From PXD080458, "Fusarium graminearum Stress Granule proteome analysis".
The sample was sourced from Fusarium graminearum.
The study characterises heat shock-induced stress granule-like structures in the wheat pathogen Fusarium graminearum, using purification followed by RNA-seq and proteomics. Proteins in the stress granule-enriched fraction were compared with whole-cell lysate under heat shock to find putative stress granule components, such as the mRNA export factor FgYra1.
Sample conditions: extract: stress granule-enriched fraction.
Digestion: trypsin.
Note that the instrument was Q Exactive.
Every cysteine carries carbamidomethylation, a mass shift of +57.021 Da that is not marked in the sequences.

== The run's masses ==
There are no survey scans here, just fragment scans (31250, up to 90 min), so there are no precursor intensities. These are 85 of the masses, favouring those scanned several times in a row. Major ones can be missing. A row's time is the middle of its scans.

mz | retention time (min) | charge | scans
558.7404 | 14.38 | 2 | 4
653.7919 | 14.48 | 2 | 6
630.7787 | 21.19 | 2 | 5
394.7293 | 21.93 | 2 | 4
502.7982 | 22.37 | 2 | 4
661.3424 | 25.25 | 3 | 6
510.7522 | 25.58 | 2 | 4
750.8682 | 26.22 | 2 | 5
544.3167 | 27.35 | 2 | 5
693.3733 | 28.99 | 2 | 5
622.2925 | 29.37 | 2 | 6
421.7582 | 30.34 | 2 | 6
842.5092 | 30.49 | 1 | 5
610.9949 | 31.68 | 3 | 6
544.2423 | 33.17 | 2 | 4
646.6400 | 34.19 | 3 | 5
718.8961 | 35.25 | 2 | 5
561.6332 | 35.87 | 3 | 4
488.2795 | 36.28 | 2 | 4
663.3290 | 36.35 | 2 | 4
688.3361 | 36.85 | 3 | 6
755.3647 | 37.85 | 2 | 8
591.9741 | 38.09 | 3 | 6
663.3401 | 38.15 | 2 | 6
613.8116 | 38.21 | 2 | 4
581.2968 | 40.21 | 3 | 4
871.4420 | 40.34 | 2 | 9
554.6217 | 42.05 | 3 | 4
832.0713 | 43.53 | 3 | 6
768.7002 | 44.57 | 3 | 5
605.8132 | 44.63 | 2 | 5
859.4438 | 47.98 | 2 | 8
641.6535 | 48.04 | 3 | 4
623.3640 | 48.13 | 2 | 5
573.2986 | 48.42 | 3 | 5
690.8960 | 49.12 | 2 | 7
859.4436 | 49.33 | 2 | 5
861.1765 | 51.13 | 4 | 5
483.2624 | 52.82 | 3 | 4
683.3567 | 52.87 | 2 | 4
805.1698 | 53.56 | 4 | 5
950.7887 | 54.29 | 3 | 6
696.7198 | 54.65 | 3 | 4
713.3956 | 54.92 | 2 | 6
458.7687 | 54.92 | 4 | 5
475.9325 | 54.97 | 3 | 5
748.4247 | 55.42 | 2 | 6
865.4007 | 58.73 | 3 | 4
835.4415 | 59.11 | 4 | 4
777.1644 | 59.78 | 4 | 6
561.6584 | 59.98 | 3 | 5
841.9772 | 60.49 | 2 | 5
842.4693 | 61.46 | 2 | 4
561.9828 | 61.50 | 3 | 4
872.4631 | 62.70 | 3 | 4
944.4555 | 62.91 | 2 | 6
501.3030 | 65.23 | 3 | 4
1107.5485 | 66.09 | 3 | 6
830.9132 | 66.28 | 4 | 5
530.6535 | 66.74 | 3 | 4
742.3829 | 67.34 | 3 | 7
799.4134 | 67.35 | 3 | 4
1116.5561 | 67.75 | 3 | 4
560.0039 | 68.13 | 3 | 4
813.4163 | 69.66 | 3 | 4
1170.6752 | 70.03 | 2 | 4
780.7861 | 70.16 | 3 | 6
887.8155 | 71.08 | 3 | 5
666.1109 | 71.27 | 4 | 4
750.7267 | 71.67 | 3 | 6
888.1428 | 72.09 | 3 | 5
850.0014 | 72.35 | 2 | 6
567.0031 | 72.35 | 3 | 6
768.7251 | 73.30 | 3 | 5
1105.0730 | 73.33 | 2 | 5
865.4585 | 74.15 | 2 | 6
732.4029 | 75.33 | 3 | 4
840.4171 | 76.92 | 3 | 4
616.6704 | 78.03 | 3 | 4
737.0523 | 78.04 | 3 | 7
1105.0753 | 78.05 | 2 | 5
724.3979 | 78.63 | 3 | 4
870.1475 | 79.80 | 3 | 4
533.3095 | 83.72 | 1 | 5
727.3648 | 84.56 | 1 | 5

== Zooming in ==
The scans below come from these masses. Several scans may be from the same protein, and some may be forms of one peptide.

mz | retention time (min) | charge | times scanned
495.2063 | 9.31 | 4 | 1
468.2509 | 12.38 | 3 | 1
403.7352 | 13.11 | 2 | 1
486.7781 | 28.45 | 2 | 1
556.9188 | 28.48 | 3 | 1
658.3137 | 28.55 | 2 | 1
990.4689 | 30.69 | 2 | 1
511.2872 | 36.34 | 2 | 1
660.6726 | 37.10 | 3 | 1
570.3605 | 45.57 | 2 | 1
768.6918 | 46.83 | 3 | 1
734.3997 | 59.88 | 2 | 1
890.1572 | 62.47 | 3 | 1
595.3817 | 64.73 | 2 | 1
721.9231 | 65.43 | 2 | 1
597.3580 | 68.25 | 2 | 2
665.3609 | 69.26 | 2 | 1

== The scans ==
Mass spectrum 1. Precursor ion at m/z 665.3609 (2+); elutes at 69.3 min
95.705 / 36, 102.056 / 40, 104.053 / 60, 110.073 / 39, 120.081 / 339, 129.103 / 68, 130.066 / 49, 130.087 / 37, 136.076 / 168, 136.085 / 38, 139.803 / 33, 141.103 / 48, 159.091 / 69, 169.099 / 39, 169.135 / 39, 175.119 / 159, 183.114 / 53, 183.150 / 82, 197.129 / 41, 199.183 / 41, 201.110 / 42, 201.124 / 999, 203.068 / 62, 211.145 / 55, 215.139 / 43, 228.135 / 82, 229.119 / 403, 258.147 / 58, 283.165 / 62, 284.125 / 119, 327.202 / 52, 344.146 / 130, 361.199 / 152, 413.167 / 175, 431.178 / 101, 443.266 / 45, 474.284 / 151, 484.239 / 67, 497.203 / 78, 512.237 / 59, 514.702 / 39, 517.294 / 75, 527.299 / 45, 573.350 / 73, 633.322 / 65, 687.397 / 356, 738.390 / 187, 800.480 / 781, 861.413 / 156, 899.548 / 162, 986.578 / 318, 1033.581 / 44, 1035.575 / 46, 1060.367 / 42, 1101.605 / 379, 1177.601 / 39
Candidate sequences:
1. DLDSVINVLWR	confident
Protein: Meiotic recombination protein DMC1 (FUG_LOCUS477479, A0A2H3H8S8, Gibberella zeae)
Ion assignments:
  175.119 y1
  361.199 y2
  474.284 y3
  573.350 y4
  687.397 y5
  800.480 y6
  899.548 y7
  986.578 y8
  1101.605 y9
  229.119 b2
  344.146 b3
  431.178 b4
  413.167 b4-H2O
  512.237 b5-H2O
  201.124 a2
  203.068 internal DS
  228.135 internal IN
  327.202 internal VIN
  159.091 imm. W

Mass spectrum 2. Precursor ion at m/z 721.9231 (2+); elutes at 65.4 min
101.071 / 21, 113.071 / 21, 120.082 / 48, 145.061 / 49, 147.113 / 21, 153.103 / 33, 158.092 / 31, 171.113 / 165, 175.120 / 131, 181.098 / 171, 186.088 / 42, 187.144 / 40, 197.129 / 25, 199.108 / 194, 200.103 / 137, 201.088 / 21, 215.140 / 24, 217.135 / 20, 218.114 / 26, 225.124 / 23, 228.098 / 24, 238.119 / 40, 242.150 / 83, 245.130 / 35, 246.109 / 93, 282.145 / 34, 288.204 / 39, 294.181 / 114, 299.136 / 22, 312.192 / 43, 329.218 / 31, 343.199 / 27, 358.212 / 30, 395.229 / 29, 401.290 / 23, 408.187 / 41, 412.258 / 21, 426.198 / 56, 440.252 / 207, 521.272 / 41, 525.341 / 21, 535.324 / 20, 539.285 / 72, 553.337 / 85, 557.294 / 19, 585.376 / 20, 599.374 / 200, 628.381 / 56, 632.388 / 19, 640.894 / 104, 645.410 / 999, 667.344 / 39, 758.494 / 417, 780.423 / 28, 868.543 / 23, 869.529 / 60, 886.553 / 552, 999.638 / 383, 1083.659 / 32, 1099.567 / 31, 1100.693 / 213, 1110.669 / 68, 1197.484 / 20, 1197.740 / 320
Candidate sequences:
1. SGTPTLQIPFLLR	confident
Protein: Meiotic recombination protein DMC1 (FUG_LOCUS477479, A0A2H3H8S8, Gibberella zeae)
Ion assignments:
  175.120 y1
  288.204 y2
  401.290 y3
  645.410 y5
  758.494 y6
  886.553 y7
  999.638 y8
  1100.693 y9
  1197.740 y10
  599.374 y10 2+
  145.061 b2
  246.109 b3
  557.294 b6
  158.092 y1-NH3
  628.381 y5-NH3
  869.529 y7-NH3
  1083.659 y9-NH3
  640.894 y11-H2O 2+
  228.098 b3-H2O
  426.198 b5-H2O
  539.285 b6-H2O
  667.344 b7-H2O
  780.423 b8-H2O
  218.114 a3
  171.113 internal TP-CO
  181.098 internal TP-H2O
  187.144 internal TL-CO
  197.129 internal TL-H2O
  199.108 internal TP
  215.140 internal TL
  217.135 internal PF-CO
  242.150 internal LQ
  245.130 internal PF
  294.181 internal PTL-H2O
  312.192 internal PTL
  343.199 internal TLQ
  358.212 internal IPF
  440.252 internal PTLQ
  553.337 internal PTLQI
  101.071 imm. Q
  120.082 imm. F

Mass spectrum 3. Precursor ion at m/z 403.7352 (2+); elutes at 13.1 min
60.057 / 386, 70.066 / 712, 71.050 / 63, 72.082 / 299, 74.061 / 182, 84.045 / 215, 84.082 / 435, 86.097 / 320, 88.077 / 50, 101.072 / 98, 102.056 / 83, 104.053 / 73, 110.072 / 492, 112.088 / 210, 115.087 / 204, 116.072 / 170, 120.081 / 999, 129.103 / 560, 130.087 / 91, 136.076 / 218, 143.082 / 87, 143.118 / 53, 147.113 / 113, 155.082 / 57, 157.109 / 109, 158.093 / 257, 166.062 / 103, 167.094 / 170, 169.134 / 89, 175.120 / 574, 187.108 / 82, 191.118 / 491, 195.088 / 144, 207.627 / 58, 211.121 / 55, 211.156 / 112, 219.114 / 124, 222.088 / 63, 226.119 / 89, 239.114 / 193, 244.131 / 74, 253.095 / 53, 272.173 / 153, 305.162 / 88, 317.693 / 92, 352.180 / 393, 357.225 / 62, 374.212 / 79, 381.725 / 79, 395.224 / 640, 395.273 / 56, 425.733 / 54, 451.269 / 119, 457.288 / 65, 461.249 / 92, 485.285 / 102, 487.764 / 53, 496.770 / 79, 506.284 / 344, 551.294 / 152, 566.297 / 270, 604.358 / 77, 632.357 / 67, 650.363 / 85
Candidate sequences: no confident match

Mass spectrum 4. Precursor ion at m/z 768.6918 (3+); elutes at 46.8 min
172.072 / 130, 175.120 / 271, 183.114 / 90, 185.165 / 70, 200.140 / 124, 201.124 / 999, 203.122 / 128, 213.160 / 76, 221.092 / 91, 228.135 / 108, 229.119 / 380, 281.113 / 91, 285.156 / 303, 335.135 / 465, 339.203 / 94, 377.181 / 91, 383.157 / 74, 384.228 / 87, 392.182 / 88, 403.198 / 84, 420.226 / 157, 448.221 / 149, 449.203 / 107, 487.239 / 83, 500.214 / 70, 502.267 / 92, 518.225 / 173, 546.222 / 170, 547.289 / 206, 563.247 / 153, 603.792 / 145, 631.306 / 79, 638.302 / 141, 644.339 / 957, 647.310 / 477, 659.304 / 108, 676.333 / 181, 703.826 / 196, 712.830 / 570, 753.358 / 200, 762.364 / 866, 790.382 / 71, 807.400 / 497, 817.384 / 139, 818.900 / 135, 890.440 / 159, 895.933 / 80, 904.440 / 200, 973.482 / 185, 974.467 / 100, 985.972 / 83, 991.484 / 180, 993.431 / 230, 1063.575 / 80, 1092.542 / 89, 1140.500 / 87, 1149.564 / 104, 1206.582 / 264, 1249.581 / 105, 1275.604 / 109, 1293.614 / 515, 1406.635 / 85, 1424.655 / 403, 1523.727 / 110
Candidate sequences: no confident match

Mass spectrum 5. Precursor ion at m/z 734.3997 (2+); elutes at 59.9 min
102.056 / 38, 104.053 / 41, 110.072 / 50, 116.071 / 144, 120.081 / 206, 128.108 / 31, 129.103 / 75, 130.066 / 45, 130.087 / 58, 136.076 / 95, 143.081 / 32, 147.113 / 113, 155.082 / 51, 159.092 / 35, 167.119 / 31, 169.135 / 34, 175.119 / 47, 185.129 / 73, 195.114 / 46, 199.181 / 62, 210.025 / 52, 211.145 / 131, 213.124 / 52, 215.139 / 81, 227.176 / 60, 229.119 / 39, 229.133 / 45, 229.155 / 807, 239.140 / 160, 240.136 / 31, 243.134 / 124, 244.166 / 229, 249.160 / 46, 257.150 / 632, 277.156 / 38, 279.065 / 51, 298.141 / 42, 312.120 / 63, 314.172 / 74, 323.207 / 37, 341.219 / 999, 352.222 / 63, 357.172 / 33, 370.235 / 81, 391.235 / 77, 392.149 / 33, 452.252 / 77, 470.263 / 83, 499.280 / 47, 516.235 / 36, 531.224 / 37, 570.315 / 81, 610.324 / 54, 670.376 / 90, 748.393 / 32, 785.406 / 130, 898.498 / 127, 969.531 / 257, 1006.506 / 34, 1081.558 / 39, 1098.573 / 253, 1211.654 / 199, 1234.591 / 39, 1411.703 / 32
Candidate sequences: no confident match

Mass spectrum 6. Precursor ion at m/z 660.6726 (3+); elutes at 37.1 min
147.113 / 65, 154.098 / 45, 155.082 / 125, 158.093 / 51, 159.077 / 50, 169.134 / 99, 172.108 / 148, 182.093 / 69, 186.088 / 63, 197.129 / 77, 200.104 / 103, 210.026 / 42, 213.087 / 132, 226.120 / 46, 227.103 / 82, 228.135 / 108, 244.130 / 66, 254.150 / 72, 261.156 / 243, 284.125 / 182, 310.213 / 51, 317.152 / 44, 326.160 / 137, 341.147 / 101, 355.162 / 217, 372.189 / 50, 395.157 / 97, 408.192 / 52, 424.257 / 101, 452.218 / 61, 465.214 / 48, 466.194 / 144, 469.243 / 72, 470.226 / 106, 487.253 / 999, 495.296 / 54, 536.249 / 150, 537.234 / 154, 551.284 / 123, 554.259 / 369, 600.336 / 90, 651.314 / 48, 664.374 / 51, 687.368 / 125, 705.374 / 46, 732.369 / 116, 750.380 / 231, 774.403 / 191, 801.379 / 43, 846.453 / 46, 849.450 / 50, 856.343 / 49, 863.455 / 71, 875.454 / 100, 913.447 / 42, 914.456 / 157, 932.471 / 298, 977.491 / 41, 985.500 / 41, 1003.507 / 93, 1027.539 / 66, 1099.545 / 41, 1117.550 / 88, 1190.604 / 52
Candidate sequences:
1. QAPDAAPVLNAGTSSLPENK	confident
Protein: Uncharacterized protein (FUG_LOCUS257725, A0A2H3FTR7, Gibberella zeae)
Ion assignments:
  147.113 y1
  261.156 y2
  487.253 y4
  244.130 y4 2+
  600.336 y5
  687.368 y6
  774.403 y7
  875.454 y8
  932.471 y9
  1003.507 y10
  1117.550 y11
  200.104 b2
  554.259 b6
  651.314 b7
  750.380 b8
  372.189 y3-H2O
  469.243 y4-H2O
  470.226 y4-NH3
  914.456 y9-H2O
  985.500 y10-H2O
  1099.545 y11-H2O
  705.374 y14-NH3 2+
  182.093 b2-H2O
  395.157 b4-NH3
  465.214 b5-H2O
  466.194 b5-NH3
  536.249 b6-H2O
  537.234 b6-NH3
  732.369 b8-H2O
  172.108 a2
  158.093 internal NA-CO
  159.077 internal GT
  169.134 internal PV-CO
  186.088 internal NA
  197.129 internal PV
  213.087 internal PD
  227.103 internal PE
  228.135 internal LN
  284.125 internal APD
  310.213 internal PVL
  341.147 internal PEN
  355.162 internal APDA
  424.257 internal PVLN
  452.218 internal PDAAP
  495.296 internal PVLNA
  551.284 internal PDAAPV

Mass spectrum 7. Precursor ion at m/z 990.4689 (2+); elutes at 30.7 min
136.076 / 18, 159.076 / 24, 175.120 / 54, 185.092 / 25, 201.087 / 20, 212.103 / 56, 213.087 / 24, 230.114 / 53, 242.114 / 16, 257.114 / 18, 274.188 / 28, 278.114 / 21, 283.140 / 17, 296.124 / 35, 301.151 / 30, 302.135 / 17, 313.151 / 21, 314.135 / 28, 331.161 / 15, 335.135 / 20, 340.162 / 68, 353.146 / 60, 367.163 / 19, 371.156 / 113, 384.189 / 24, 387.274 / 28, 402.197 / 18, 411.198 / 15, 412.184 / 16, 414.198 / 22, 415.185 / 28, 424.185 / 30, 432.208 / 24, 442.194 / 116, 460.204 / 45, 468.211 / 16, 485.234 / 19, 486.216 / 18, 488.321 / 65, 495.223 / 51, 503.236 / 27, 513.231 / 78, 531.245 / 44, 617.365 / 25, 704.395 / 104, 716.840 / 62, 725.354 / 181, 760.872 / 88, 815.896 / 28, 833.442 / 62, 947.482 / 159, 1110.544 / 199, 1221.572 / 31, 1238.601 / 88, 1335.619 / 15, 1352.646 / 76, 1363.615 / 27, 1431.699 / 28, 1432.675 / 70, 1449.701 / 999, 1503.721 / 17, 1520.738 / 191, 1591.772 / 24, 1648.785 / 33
Candidate sequences:
1. ETTGAAPNQYNESETLVR	confident
Protein: Uncharacterized protein (FUG_LOCUS257725, A0A2H3FTR7, Gibberella zeae)
Ion assignments:
  175.120 y1
  274.188 y2
  387.274 y3
  488.321 y4
  617.365 y5
  704.395 y6
  833.442 y7
  947.482 y8
  1110.544 y9
  1238.601 y10
  1352.646 y11
  1449.701 y12
  725.354 y12 2+
  1520.738 y13
  760.872 y13 2+
  1591.772 y14
  1648.785 y15
  460.204 b5
  531.245 b6
  1221.572 y10-NH3
  1335.619 y11-NH3
  1431.699 y12-H2O
  1432.675 y12-NH3
  716.840 y12-NH3 2+
  1503.721 y13-NH3
  815.896 y15-H2O 2+
  213.087 b2-H2O
  314.135 b3-H2O
  371.156 b4-H2O
  442.194 b5-H2O
  513.231 b6-H2O
  432.208 a5
  159.076 internal TG
  212.103 internal PN
  230.114 internal TGA
  278.114 internal YN
  283.140 internal APN
  301.151 internal TGAA
  331.161 internal TTGA
  340.162 internal PNQ
  411.198 internal APNQ
  136.076 imm. Y

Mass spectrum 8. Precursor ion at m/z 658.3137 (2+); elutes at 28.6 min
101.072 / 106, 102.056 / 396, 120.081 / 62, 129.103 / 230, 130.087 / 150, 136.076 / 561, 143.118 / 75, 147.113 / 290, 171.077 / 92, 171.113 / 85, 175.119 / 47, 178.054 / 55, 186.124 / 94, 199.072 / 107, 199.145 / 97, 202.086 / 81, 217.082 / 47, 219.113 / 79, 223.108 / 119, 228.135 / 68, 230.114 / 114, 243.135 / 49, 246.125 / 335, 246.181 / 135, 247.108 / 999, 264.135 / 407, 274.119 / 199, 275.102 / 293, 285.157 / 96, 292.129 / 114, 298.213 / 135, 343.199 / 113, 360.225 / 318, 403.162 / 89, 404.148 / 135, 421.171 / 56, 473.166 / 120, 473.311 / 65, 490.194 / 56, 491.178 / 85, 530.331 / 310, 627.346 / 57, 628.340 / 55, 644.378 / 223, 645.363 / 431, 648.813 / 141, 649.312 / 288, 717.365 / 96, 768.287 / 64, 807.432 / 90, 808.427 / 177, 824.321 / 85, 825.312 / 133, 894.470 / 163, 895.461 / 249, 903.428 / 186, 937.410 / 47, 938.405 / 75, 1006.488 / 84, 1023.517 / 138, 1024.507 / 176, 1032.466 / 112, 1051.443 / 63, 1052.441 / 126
Candidate sequences:
1. QYESYN(deam)GINVK	likely
2. QYESYNGINVK as its M+1 isotope	unlikely
A deamidated peptide is hard to tell from a heavier isotope of the unmodified one.
Protein: Uncharacterized protein (FUG_LOCUS257725, A0A2H3FTR7, Gibberella zeae)
Ion assignments (first sequence):
  147.113 y1
  246.181 y2
  360.225 y3
  473.311 y4
  530.331 y5
  645.363 y6
  808.427 y7
  895.461 y8
  1024.507 y9
  292.129 b2
  421.171 b3
  129.103 y1-H2O
  130.087 y1-NH3
  343.199 y3-NH3
  628.340 y6-NH3
  1006.488 y9-H2O
  274.119 b2-H2O
  275.102 b2-NH3
  403.162 b3-H2O
  404.148 b3-NH3
  490.194 b4-H2O
  491.178 b4-NH3
  768.287 b6-H2O
  825.312 b7-H2O
  938.405 b8-H2O
  1052.441 b9-H2O
  101.072 a1
  264.135 a2
  649.312 prec-H2O 2+
  143.118 internal GI-CO
  171.113 internal GI
  199.072 internal ES-H2O
  217.082 internal ES
  228.135 internal IN
  285.157 internal GIN
  102.056 imm. E
  136.076 imm. Y

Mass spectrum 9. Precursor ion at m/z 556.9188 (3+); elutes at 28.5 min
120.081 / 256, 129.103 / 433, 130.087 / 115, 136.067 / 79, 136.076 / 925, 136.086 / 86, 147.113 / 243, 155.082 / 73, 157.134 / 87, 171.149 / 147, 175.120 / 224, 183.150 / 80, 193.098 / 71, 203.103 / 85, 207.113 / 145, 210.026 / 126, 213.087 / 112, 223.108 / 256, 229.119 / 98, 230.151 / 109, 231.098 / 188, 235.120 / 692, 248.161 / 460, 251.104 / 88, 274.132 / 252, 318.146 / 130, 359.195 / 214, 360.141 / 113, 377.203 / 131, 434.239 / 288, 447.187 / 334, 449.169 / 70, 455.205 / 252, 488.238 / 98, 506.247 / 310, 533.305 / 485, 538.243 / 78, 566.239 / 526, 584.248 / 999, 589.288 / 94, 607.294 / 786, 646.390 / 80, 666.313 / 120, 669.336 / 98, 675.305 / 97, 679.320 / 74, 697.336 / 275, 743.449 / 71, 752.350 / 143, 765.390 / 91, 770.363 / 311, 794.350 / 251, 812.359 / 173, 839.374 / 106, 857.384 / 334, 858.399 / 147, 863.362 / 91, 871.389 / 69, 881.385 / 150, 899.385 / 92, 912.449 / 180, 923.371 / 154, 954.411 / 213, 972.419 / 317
Candidate sequences:
1. HPGYEIDSYTEETK	confident
Protein: Maf-like protein (FUG_LOCUS541866, A0A2H3HKL5, Gibberella zeae)
Ion assignments:
  147.113 y1
  248.161 y2
  377.203 y3
  506.247 y4
  607.294 y5
  770.363 y6
  857.384 y7
  972.419 y8
  235.120 b2
  455.205 b4
  584.248 b5
  697.336 b6
  812.359 b7
  899.385 b8
  129.103 y1-H2O
  130.087 y1-NH3
  230.151 y2-H2O
  359.195 y3-H2O
  488.238 y4-H2O
  589.288 y5-H2O
  752.350 y6-H2O
  839.374 y7-H2O
  954.411 y8-H2O
  274.132 b3-H2O
  566.239 b5-H2O
  679.320 b6-H2O
  794.350 b7-H2O
  881.385 b8-H2O
  669.336 a6
  155.082 internal PG
  203.103 internal TE-CO
  213.087 internal TE-H2O
  223.108 internal SY-CO
  229.119 internal ID
  231.098 internal TE
  251.104 internal SY
  318.146 internal PGY
  360.141 internal TEE
  447.187 internal PGYE
  136.076 imm. Y
Probably mixed in: GKYDESENPLVSTAR (3+, m/z 555.94): y1 175.120, y4 434.239, y5 533.305, y6 646.390, b8 923.371

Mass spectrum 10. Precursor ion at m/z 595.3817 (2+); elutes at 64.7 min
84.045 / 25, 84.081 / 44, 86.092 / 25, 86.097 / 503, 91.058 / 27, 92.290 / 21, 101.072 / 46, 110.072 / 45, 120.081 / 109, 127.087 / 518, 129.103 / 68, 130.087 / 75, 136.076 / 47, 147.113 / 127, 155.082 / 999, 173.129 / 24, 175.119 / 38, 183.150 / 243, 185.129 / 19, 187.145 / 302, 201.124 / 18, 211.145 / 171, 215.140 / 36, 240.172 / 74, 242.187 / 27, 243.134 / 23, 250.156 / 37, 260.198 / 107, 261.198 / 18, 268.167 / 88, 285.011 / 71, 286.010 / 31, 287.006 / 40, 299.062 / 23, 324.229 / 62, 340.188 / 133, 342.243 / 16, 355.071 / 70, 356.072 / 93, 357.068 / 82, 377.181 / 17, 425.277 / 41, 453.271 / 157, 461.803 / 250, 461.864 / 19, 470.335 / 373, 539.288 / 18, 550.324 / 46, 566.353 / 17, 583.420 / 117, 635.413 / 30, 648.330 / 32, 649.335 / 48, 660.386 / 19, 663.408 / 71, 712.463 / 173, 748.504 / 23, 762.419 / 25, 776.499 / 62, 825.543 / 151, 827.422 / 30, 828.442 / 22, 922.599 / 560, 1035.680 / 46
Candidate sequences:
1. GPLPLELPILK	confident
Protein: Maf-like protein (FUG_LOCUS541866, A0A2H3HKL5, Gibberella zeae)
Ion assignments:
  147.113 y1
  260.198 y2
  470.335 y4
  583.420 y5
  712.463 y6
  825.543 y7
  922.599 y8
  461.803 y8 2+
  1035.680 y9
  155.082 b2
  268.167 b3
  129.103 y1-H2O
  130.087 y1-NH3
  242.187 y2-H2O
  250.156 b3-H2O
  127.087 a2
  240.172 a3
  183.150 internal PL-CO
  211.145 internal PL
  215.140 internal LE-CO
  243.134 internal LE
  324.229 internal LPL
  340.188 internal PLE
  453.271 internal LPLE
  550.324 internal PLPLE
  663.408 internal PLPLEL
  84.045 imm. E-H2O
  84.081 imm. K-NH3
  86.097 imm. L/I

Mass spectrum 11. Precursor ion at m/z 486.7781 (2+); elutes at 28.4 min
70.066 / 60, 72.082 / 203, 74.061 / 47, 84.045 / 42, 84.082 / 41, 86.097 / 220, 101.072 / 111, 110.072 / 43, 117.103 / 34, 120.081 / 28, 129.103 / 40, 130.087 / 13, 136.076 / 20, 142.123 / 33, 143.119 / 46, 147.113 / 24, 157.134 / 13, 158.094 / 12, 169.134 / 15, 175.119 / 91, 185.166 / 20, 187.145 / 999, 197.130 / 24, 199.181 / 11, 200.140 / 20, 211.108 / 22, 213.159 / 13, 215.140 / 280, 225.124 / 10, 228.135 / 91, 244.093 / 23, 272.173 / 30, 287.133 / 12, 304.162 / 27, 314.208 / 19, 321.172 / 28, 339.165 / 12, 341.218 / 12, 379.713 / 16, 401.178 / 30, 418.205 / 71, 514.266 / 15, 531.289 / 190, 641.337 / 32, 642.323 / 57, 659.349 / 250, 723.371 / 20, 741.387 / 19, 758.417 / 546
Candidate sequences:
1. TIVQLNER	confident
Protein: Meiotic recombination protein DMC1 (FUG_LOCUS477479, A0A2H3H8S8, Gibberella zeae)
Ion assignments:
  175.119 y1
  304.162 y2
  418.205 y3
  531.289 y4
  659.349 y5
  758.417 y6
  379.713 y6 2+
  215.140 b2
  314.208 b3
  158.094 y1-NH3
  287.133 y2-NH3
  401.178 y3-NH3
  514.266 y4-NH3
  641.337 y5-H2O
  642.323 y5-NH3
  321.172 y5-H2O 2+
  741.387 y6-NH3
  197.130 b2-H2O
  74.061 a1
  187.145 a2
  185.166 internal IV-CO
  200.140 internal VQ-CO
  213.159 internal IV
  228.135 internal VQ
  244.093 internal NE
  341.218 internal IVQ
  72.082 imm. V
  84.045 imm. E-H2O
  86.097 imm. L/I
  101.072 imm. Q

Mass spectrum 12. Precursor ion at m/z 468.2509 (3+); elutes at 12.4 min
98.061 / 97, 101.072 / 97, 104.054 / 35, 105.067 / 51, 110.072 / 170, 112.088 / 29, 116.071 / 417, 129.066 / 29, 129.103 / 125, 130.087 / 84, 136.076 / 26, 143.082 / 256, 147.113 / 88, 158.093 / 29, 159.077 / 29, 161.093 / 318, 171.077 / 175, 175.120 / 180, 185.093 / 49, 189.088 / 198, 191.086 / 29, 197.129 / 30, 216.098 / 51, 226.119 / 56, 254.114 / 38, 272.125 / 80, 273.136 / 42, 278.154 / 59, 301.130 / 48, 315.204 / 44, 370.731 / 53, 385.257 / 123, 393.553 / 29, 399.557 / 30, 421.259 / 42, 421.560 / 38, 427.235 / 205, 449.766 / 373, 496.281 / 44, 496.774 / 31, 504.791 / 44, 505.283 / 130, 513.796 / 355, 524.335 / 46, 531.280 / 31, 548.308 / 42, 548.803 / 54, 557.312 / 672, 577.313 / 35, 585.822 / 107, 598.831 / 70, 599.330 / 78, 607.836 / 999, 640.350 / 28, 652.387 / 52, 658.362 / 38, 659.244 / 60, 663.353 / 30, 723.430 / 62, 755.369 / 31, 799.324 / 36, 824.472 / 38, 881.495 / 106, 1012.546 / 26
Candidate sequences:
1. STTSQGTAQRPLR	confident
Protein: Maf-like protein (FUG_LOCUS541866, A0A2H3HKL5, Gibberella zeae)
Ion assignments:
  175.120 y1
  385.257 y3
  370.731 y6 2+
  421.259 y7 2+
  449.766 y8 2+
  513.796 y9 2+
  557.312 y10 2+
  607.836 y11 2+
  658.362 y12 2+
  189.088 b2
  158.093 y1-NH3
  524.335 y4-NH3
  652.387 y5-NH3
  723.430 y6-NH3
  824.472 y7-NH3
  881.495 y8-NH3
  504.791 y9-H2O 2+
  505.283 y9-NH3 2+
  548.308 y10-H2O 2+
  548.803 y10-NH3 2+
  598.831 y11-H2O 2+
  171.077 b2-H2O
  272.125 b3-H2O
  161.093 a2
  159.077 internal GT
  216.098 internal SQ
  101.072 imm. Q
  112.088 imm. R-NH3
  599.330 y11-H2O 2+ iso1

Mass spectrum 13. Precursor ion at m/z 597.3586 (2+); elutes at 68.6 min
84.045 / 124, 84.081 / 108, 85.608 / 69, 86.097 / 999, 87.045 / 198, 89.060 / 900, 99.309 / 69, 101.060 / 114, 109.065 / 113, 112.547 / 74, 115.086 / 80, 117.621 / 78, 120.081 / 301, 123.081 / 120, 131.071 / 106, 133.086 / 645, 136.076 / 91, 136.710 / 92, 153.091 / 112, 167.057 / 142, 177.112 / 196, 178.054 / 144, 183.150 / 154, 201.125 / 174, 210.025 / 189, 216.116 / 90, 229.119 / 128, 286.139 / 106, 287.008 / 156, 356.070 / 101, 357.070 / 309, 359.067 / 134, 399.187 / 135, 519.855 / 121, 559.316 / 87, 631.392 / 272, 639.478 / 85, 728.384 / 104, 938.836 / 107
Candidate sequences: no confident match

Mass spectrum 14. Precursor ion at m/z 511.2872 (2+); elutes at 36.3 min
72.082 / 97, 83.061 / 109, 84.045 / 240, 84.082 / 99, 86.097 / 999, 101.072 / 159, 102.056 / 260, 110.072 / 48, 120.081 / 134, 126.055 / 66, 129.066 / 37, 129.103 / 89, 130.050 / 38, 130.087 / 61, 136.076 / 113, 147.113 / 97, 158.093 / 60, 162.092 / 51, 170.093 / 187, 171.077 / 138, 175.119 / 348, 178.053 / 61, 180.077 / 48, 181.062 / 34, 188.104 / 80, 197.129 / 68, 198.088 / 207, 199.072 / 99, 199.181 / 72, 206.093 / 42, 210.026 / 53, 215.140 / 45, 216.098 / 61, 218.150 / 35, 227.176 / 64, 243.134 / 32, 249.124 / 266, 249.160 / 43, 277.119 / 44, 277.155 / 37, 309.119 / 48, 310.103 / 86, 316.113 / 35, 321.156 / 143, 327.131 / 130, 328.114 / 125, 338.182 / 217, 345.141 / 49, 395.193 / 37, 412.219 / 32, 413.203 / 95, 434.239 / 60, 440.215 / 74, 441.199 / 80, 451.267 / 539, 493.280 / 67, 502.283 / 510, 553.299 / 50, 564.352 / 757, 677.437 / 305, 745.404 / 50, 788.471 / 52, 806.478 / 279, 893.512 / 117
Candidate sequences:
1. QSEIILYR	confident
Protein: Uncharacterized protein (FUG_LOCUS257725, A0A2H3FTR7, Gibberella zeae)
Ion assignments:
  175.119 y1
  338.182 y2
  451.267 y3
  564.352 y4
  677.437 y5
  806.478 y6
  893.512 y7
  216.098 b2
  345.141 b3
  158.093 y1-NH3
  321.156 y2-NH3
  434.239 y3-NH3
  788.471 y6-H2O
  198.088 b2-H2O
  199.072 b2-NH3
  327.131 b3-H2O
  328.114 b3-NH3
  440.215 b4-H2O
  441.199 b4-NH3
  553.299 b5-H2O
  101.072 a1
  188.104 a2
  502.283 prec-H2O 2+
  199.181 internal II-CO
  215.140 internal EI-CO
  227.176 internal II
  243.134 internal EI
  249.160 internal LY-CO
  277.155 internal LY
  84.045 imm. E-H2O
  86.097 imm. L/I
  102.056 imm. E
  136.076 imm. Y

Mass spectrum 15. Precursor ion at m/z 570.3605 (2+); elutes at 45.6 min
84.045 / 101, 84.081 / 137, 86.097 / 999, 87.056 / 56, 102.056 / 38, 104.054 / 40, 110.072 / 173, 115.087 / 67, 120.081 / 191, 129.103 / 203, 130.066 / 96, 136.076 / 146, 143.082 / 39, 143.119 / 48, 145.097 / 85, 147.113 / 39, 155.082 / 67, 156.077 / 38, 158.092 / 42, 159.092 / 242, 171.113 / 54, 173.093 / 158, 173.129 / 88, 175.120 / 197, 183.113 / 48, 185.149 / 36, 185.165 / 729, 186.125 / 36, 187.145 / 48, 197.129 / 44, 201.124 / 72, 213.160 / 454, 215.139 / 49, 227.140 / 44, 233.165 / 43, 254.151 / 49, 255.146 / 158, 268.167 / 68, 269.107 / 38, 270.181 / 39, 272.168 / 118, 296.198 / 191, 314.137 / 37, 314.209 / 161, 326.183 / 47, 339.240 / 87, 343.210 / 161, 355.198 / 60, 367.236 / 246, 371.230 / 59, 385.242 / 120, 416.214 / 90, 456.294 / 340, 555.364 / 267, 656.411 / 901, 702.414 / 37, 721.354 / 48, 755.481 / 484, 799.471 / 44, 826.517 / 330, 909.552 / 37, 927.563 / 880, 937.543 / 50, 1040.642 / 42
Candidate sequences:
1. VLTAVTVLAPR	confident
Protein: Maf-like protein (FUG_LOCUS541866, A0A2H3HKL5, Gibberella zeae)
Ion assignments:
  175.120 y1
  343.210 y3
  456.294 y4
  555.364 y5
  656.411 y6
  755.481 y7
  826.517 y8
  927.563 y9
  1040.642 y10
  213.160 b2
  314.209 b3
  385.242 b4
  158.092 y1-NH3
  255.146 y2-NH3
  326.183 y3-NH3
  909.552 y9-H2O
  296.198 b3-H2O
  367.236 b4-H2O
  185.165 a2
  143.119 internal AV-CO
  145.097 internal TA-CO
  155.082 internal TA-H2O
  171.113 internal AV
  173.093 internal TA
  173.129 internal VT-CO
  183.113 internal VT-H2O
  187.145 internal LT-CO
  197.129 internal LT-H2O
  201.124 internal VT
  215.139 internal LT
  371.230 internal AVTV
  86.097 imm. L/I

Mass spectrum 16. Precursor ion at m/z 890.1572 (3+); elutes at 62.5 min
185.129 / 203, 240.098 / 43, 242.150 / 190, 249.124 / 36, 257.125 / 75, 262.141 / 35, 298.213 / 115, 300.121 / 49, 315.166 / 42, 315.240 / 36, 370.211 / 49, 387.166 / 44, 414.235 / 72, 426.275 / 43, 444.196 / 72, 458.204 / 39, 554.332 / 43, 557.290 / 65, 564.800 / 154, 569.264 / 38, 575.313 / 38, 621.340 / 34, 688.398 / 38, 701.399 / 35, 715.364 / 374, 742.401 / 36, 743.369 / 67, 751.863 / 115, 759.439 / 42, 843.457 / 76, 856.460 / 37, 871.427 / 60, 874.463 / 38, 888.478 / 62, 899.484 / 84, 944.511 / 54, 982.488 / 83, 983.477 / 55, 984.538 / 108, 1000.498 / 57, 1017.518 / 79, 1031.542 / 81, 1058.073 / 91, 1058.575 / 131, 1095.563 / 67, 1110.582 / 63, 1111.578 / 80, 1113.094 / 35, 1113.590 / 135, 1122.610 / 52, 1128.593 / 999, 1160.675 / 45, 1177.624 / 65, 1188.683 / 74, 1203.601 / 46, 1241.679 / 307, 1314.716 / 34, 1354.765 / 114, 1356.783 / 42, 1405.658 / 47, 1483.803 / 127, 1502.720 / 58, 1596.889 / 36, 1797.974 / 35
Candidate sequences:
1. ALLQQFGLSNLEILPSTKPENLDK	confident
Protein: Maf-like protein (FUG_LOCUS541866, A0A2H3HKL5, Gibberella zeae)
Ion assignments:
  262.141 y2
  715.364 y6
  843.457 y7
  944.511 y8
  1031.542 y9
  1128.593 y10
  564.800 y10 2+
  1241.679 y11
  621.340 y11 2+
  1354.765 y12
  1483.803 y13
  742.401 y13 2+
  1596.889 y14
  1797.974 y16
  899.484 y16 2+
  984.538 y18 2+
  1058.073 y19 2+
  185.129 b2
  298.213 b3
  426.275 b4
  554.332 b5
  701.399 b6
  1314.716 b12
  1110.582 y10-H2O
  1113.094 y20-H2O 2+
  1113.590 y20-NH3 2+
  1177.624 y21-NH3 2+
  242.150 internal LQ
  257.125 internal QQ
  315.166 internal LSN
  370.211 internal LQQ
  414.235 internal PSTK
  1058.575 y19 2+ iso1
  1111.578 y10-H2O iso1

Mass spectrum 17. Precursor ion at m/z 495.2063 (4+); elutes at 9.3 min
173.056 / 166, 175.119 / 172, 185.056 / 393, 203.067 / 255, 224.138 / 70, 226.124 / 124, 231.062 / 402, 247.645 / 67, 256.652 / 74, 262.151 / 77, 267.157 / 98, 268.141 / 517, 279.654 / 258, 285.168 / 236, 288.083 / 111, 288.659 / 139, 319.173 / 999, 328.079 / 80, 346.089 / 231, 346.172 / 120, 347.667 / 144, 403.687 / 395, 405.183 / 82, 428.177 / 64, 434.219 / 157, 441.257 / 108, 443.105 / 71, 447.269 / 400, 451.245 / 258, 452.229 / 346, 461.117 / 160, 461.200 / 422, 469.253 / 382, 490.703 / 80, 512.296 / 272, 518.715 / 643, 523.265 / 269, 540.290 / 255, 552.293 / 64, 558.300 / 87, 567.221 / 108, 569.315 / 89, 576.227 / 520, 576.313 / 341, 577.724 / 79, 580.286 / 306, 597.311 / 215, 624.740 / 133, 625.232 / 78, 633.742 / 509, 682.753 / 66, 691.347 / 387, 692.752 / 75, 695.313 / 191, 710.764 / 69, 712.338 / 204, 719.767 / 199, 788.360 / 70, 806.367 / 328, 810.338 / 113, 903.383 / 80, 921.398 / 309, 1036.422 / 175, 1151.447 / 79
Candidate sequences:
1. QRPSAGDDDDDDDEKGSR	confident
Protein: MADS-box domain-containing protein (FUG_LOCUS55296, A0A2H3G669, Gibberella zeae)
Ion assignments:
  175.119 y1
  262.151 y2
  319.173 y3
  447.269 y4
  224.138 y4 2+
  576.313 y5
  288.659 y5 2+
  346.172 y6 2+
  806.367 y7
  403.687 y7 2+
  921.398 y8
  461.200 y8 2+
  1036.422 y9
  518.715 y9 2+
  1151.447 y10
  576.227 y10 2+
  633.742 y11 2+
  719.767 y13 2+
  285.168 b2
  469.253 b4
  540.290 b5
  597.311 b6
  712.338 b7
  558.300 y5-H2O
  279.654 y5-H2O 2+
  788.360 y7-H2O
  903.383 y8-H2O
  567.221 y10-H2O 2+
  624.740 y11-H2O 2+
  625.232 y11-NH3 2+
  710.764 y13-H2O 2+
  267.157 b2-H2O
  268.141 b2-NH3
  451.245 b4-H2O
  452.229 b4-NH3
  226.124 b4-H2O 2+
  523.265 b5-NH3
  580.286 b6-NH3
  695.313 b7-NH3
  347.667 b7-H2O 2+
  810.338 b8-NH3
  405.183 b8-H2O 2+
  577.724 b11-H2O 2+
  692.752 b13-H2O 2+
  441.257 a4
  512.296 a5
  569.315 a6
  490.703 prec-H2O 4+
  173.056 internal GD
  203.067 internal DD-CO
  231.062 internal DD
  288.083 internal GDD
  346.089 internal DDD
  428.177 internal PSAGD
  461.117 internal DDDD

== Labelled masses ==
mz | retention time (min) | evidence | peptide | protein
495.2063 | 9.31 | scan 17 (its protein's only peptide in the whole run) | QRPSAGDDDDDDDEKGSR | MADS-box domain-containing protein (A0A2H3G669) (rests on one peptide)
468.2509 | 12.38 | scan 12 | STTSQGTAQRPLR | Maf-like protein (A0A2H3HKL5)
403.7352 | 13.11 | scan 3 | unassigned | -
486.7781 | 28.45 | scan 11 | TIVQLNER | Meiotic recombination protein DMC1 (A0A2H3H8S8)
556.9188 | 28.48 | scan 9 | HPGYEIDSYTEETK | Maf-like protein (A0A2H3HKL5)
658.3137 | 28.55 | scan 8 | QYESYN(deam)GINVK (uncertain) | Uncharacterized protein (A0A2H3FTR7)
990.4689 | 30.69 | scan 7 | ETTGAAPNQYNESETLVR | Uncharacterized protein (A0A2H3FTR7)
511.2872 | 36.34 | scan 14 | QSEIILYR | Uncharacterized protein (A0A2H3FTR7)
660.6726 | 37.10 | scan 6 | QAPDAAPVLNAGTSSLPENK | Uncharacterized protein (A0A2H3FTR7)
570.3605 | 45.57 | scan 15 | VLTAVTVLAPR | Maf-like protein (A0A2H3HKL5)
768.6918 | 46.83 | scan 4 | unassigned | -
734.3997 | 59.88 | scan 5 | unassigned | -
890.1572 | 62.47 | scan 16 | ALLQQFGLSNLEILPSTKPENLDK | Maf-like protein (A0A2H3HKL5)
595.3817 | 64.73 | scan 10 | GPLPLELPILK | Maf-like protein (A0A2H3HKL5)
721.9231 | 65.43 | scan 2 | SGTPTLQIPFLLR | Meiotic recombination protein DMC1 (A0A2H3H8S8)
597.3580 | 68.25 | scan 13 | unassigned | -
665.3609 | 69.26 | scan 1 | DLDSVINVLWR | Meiotic recombination protein DMC1 (A0A2H3H8S8)

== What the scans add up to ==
- Scans 1, 2 and 11: 3 peptides of Meiotic recombination protein DMC1 (FUG_LOCUS477479, A0A2H3H8S8, Gibberella zeae). These scans cover residues 92-115 and 254-261 of its 273 residues.
- Scans 6, 7, 8 and 14: 4 peptides of Uncharacterized protein (FUG_LOCUS257725, A0A2H3FTR7, Gibberella zeae). These scans cover residues 113-123, 211-228 and 285-312 of its 318 residues.
- Scans 9, 10, 12, 15 and 16: 5 peptides of Maf-like protein (FUG_LOCUS541866, A0A2H3HKL5, Gibberella zeae). These scans cover residues 15-27, 29-39, 57-80, 157-167 and 172-185 of its 269 residues.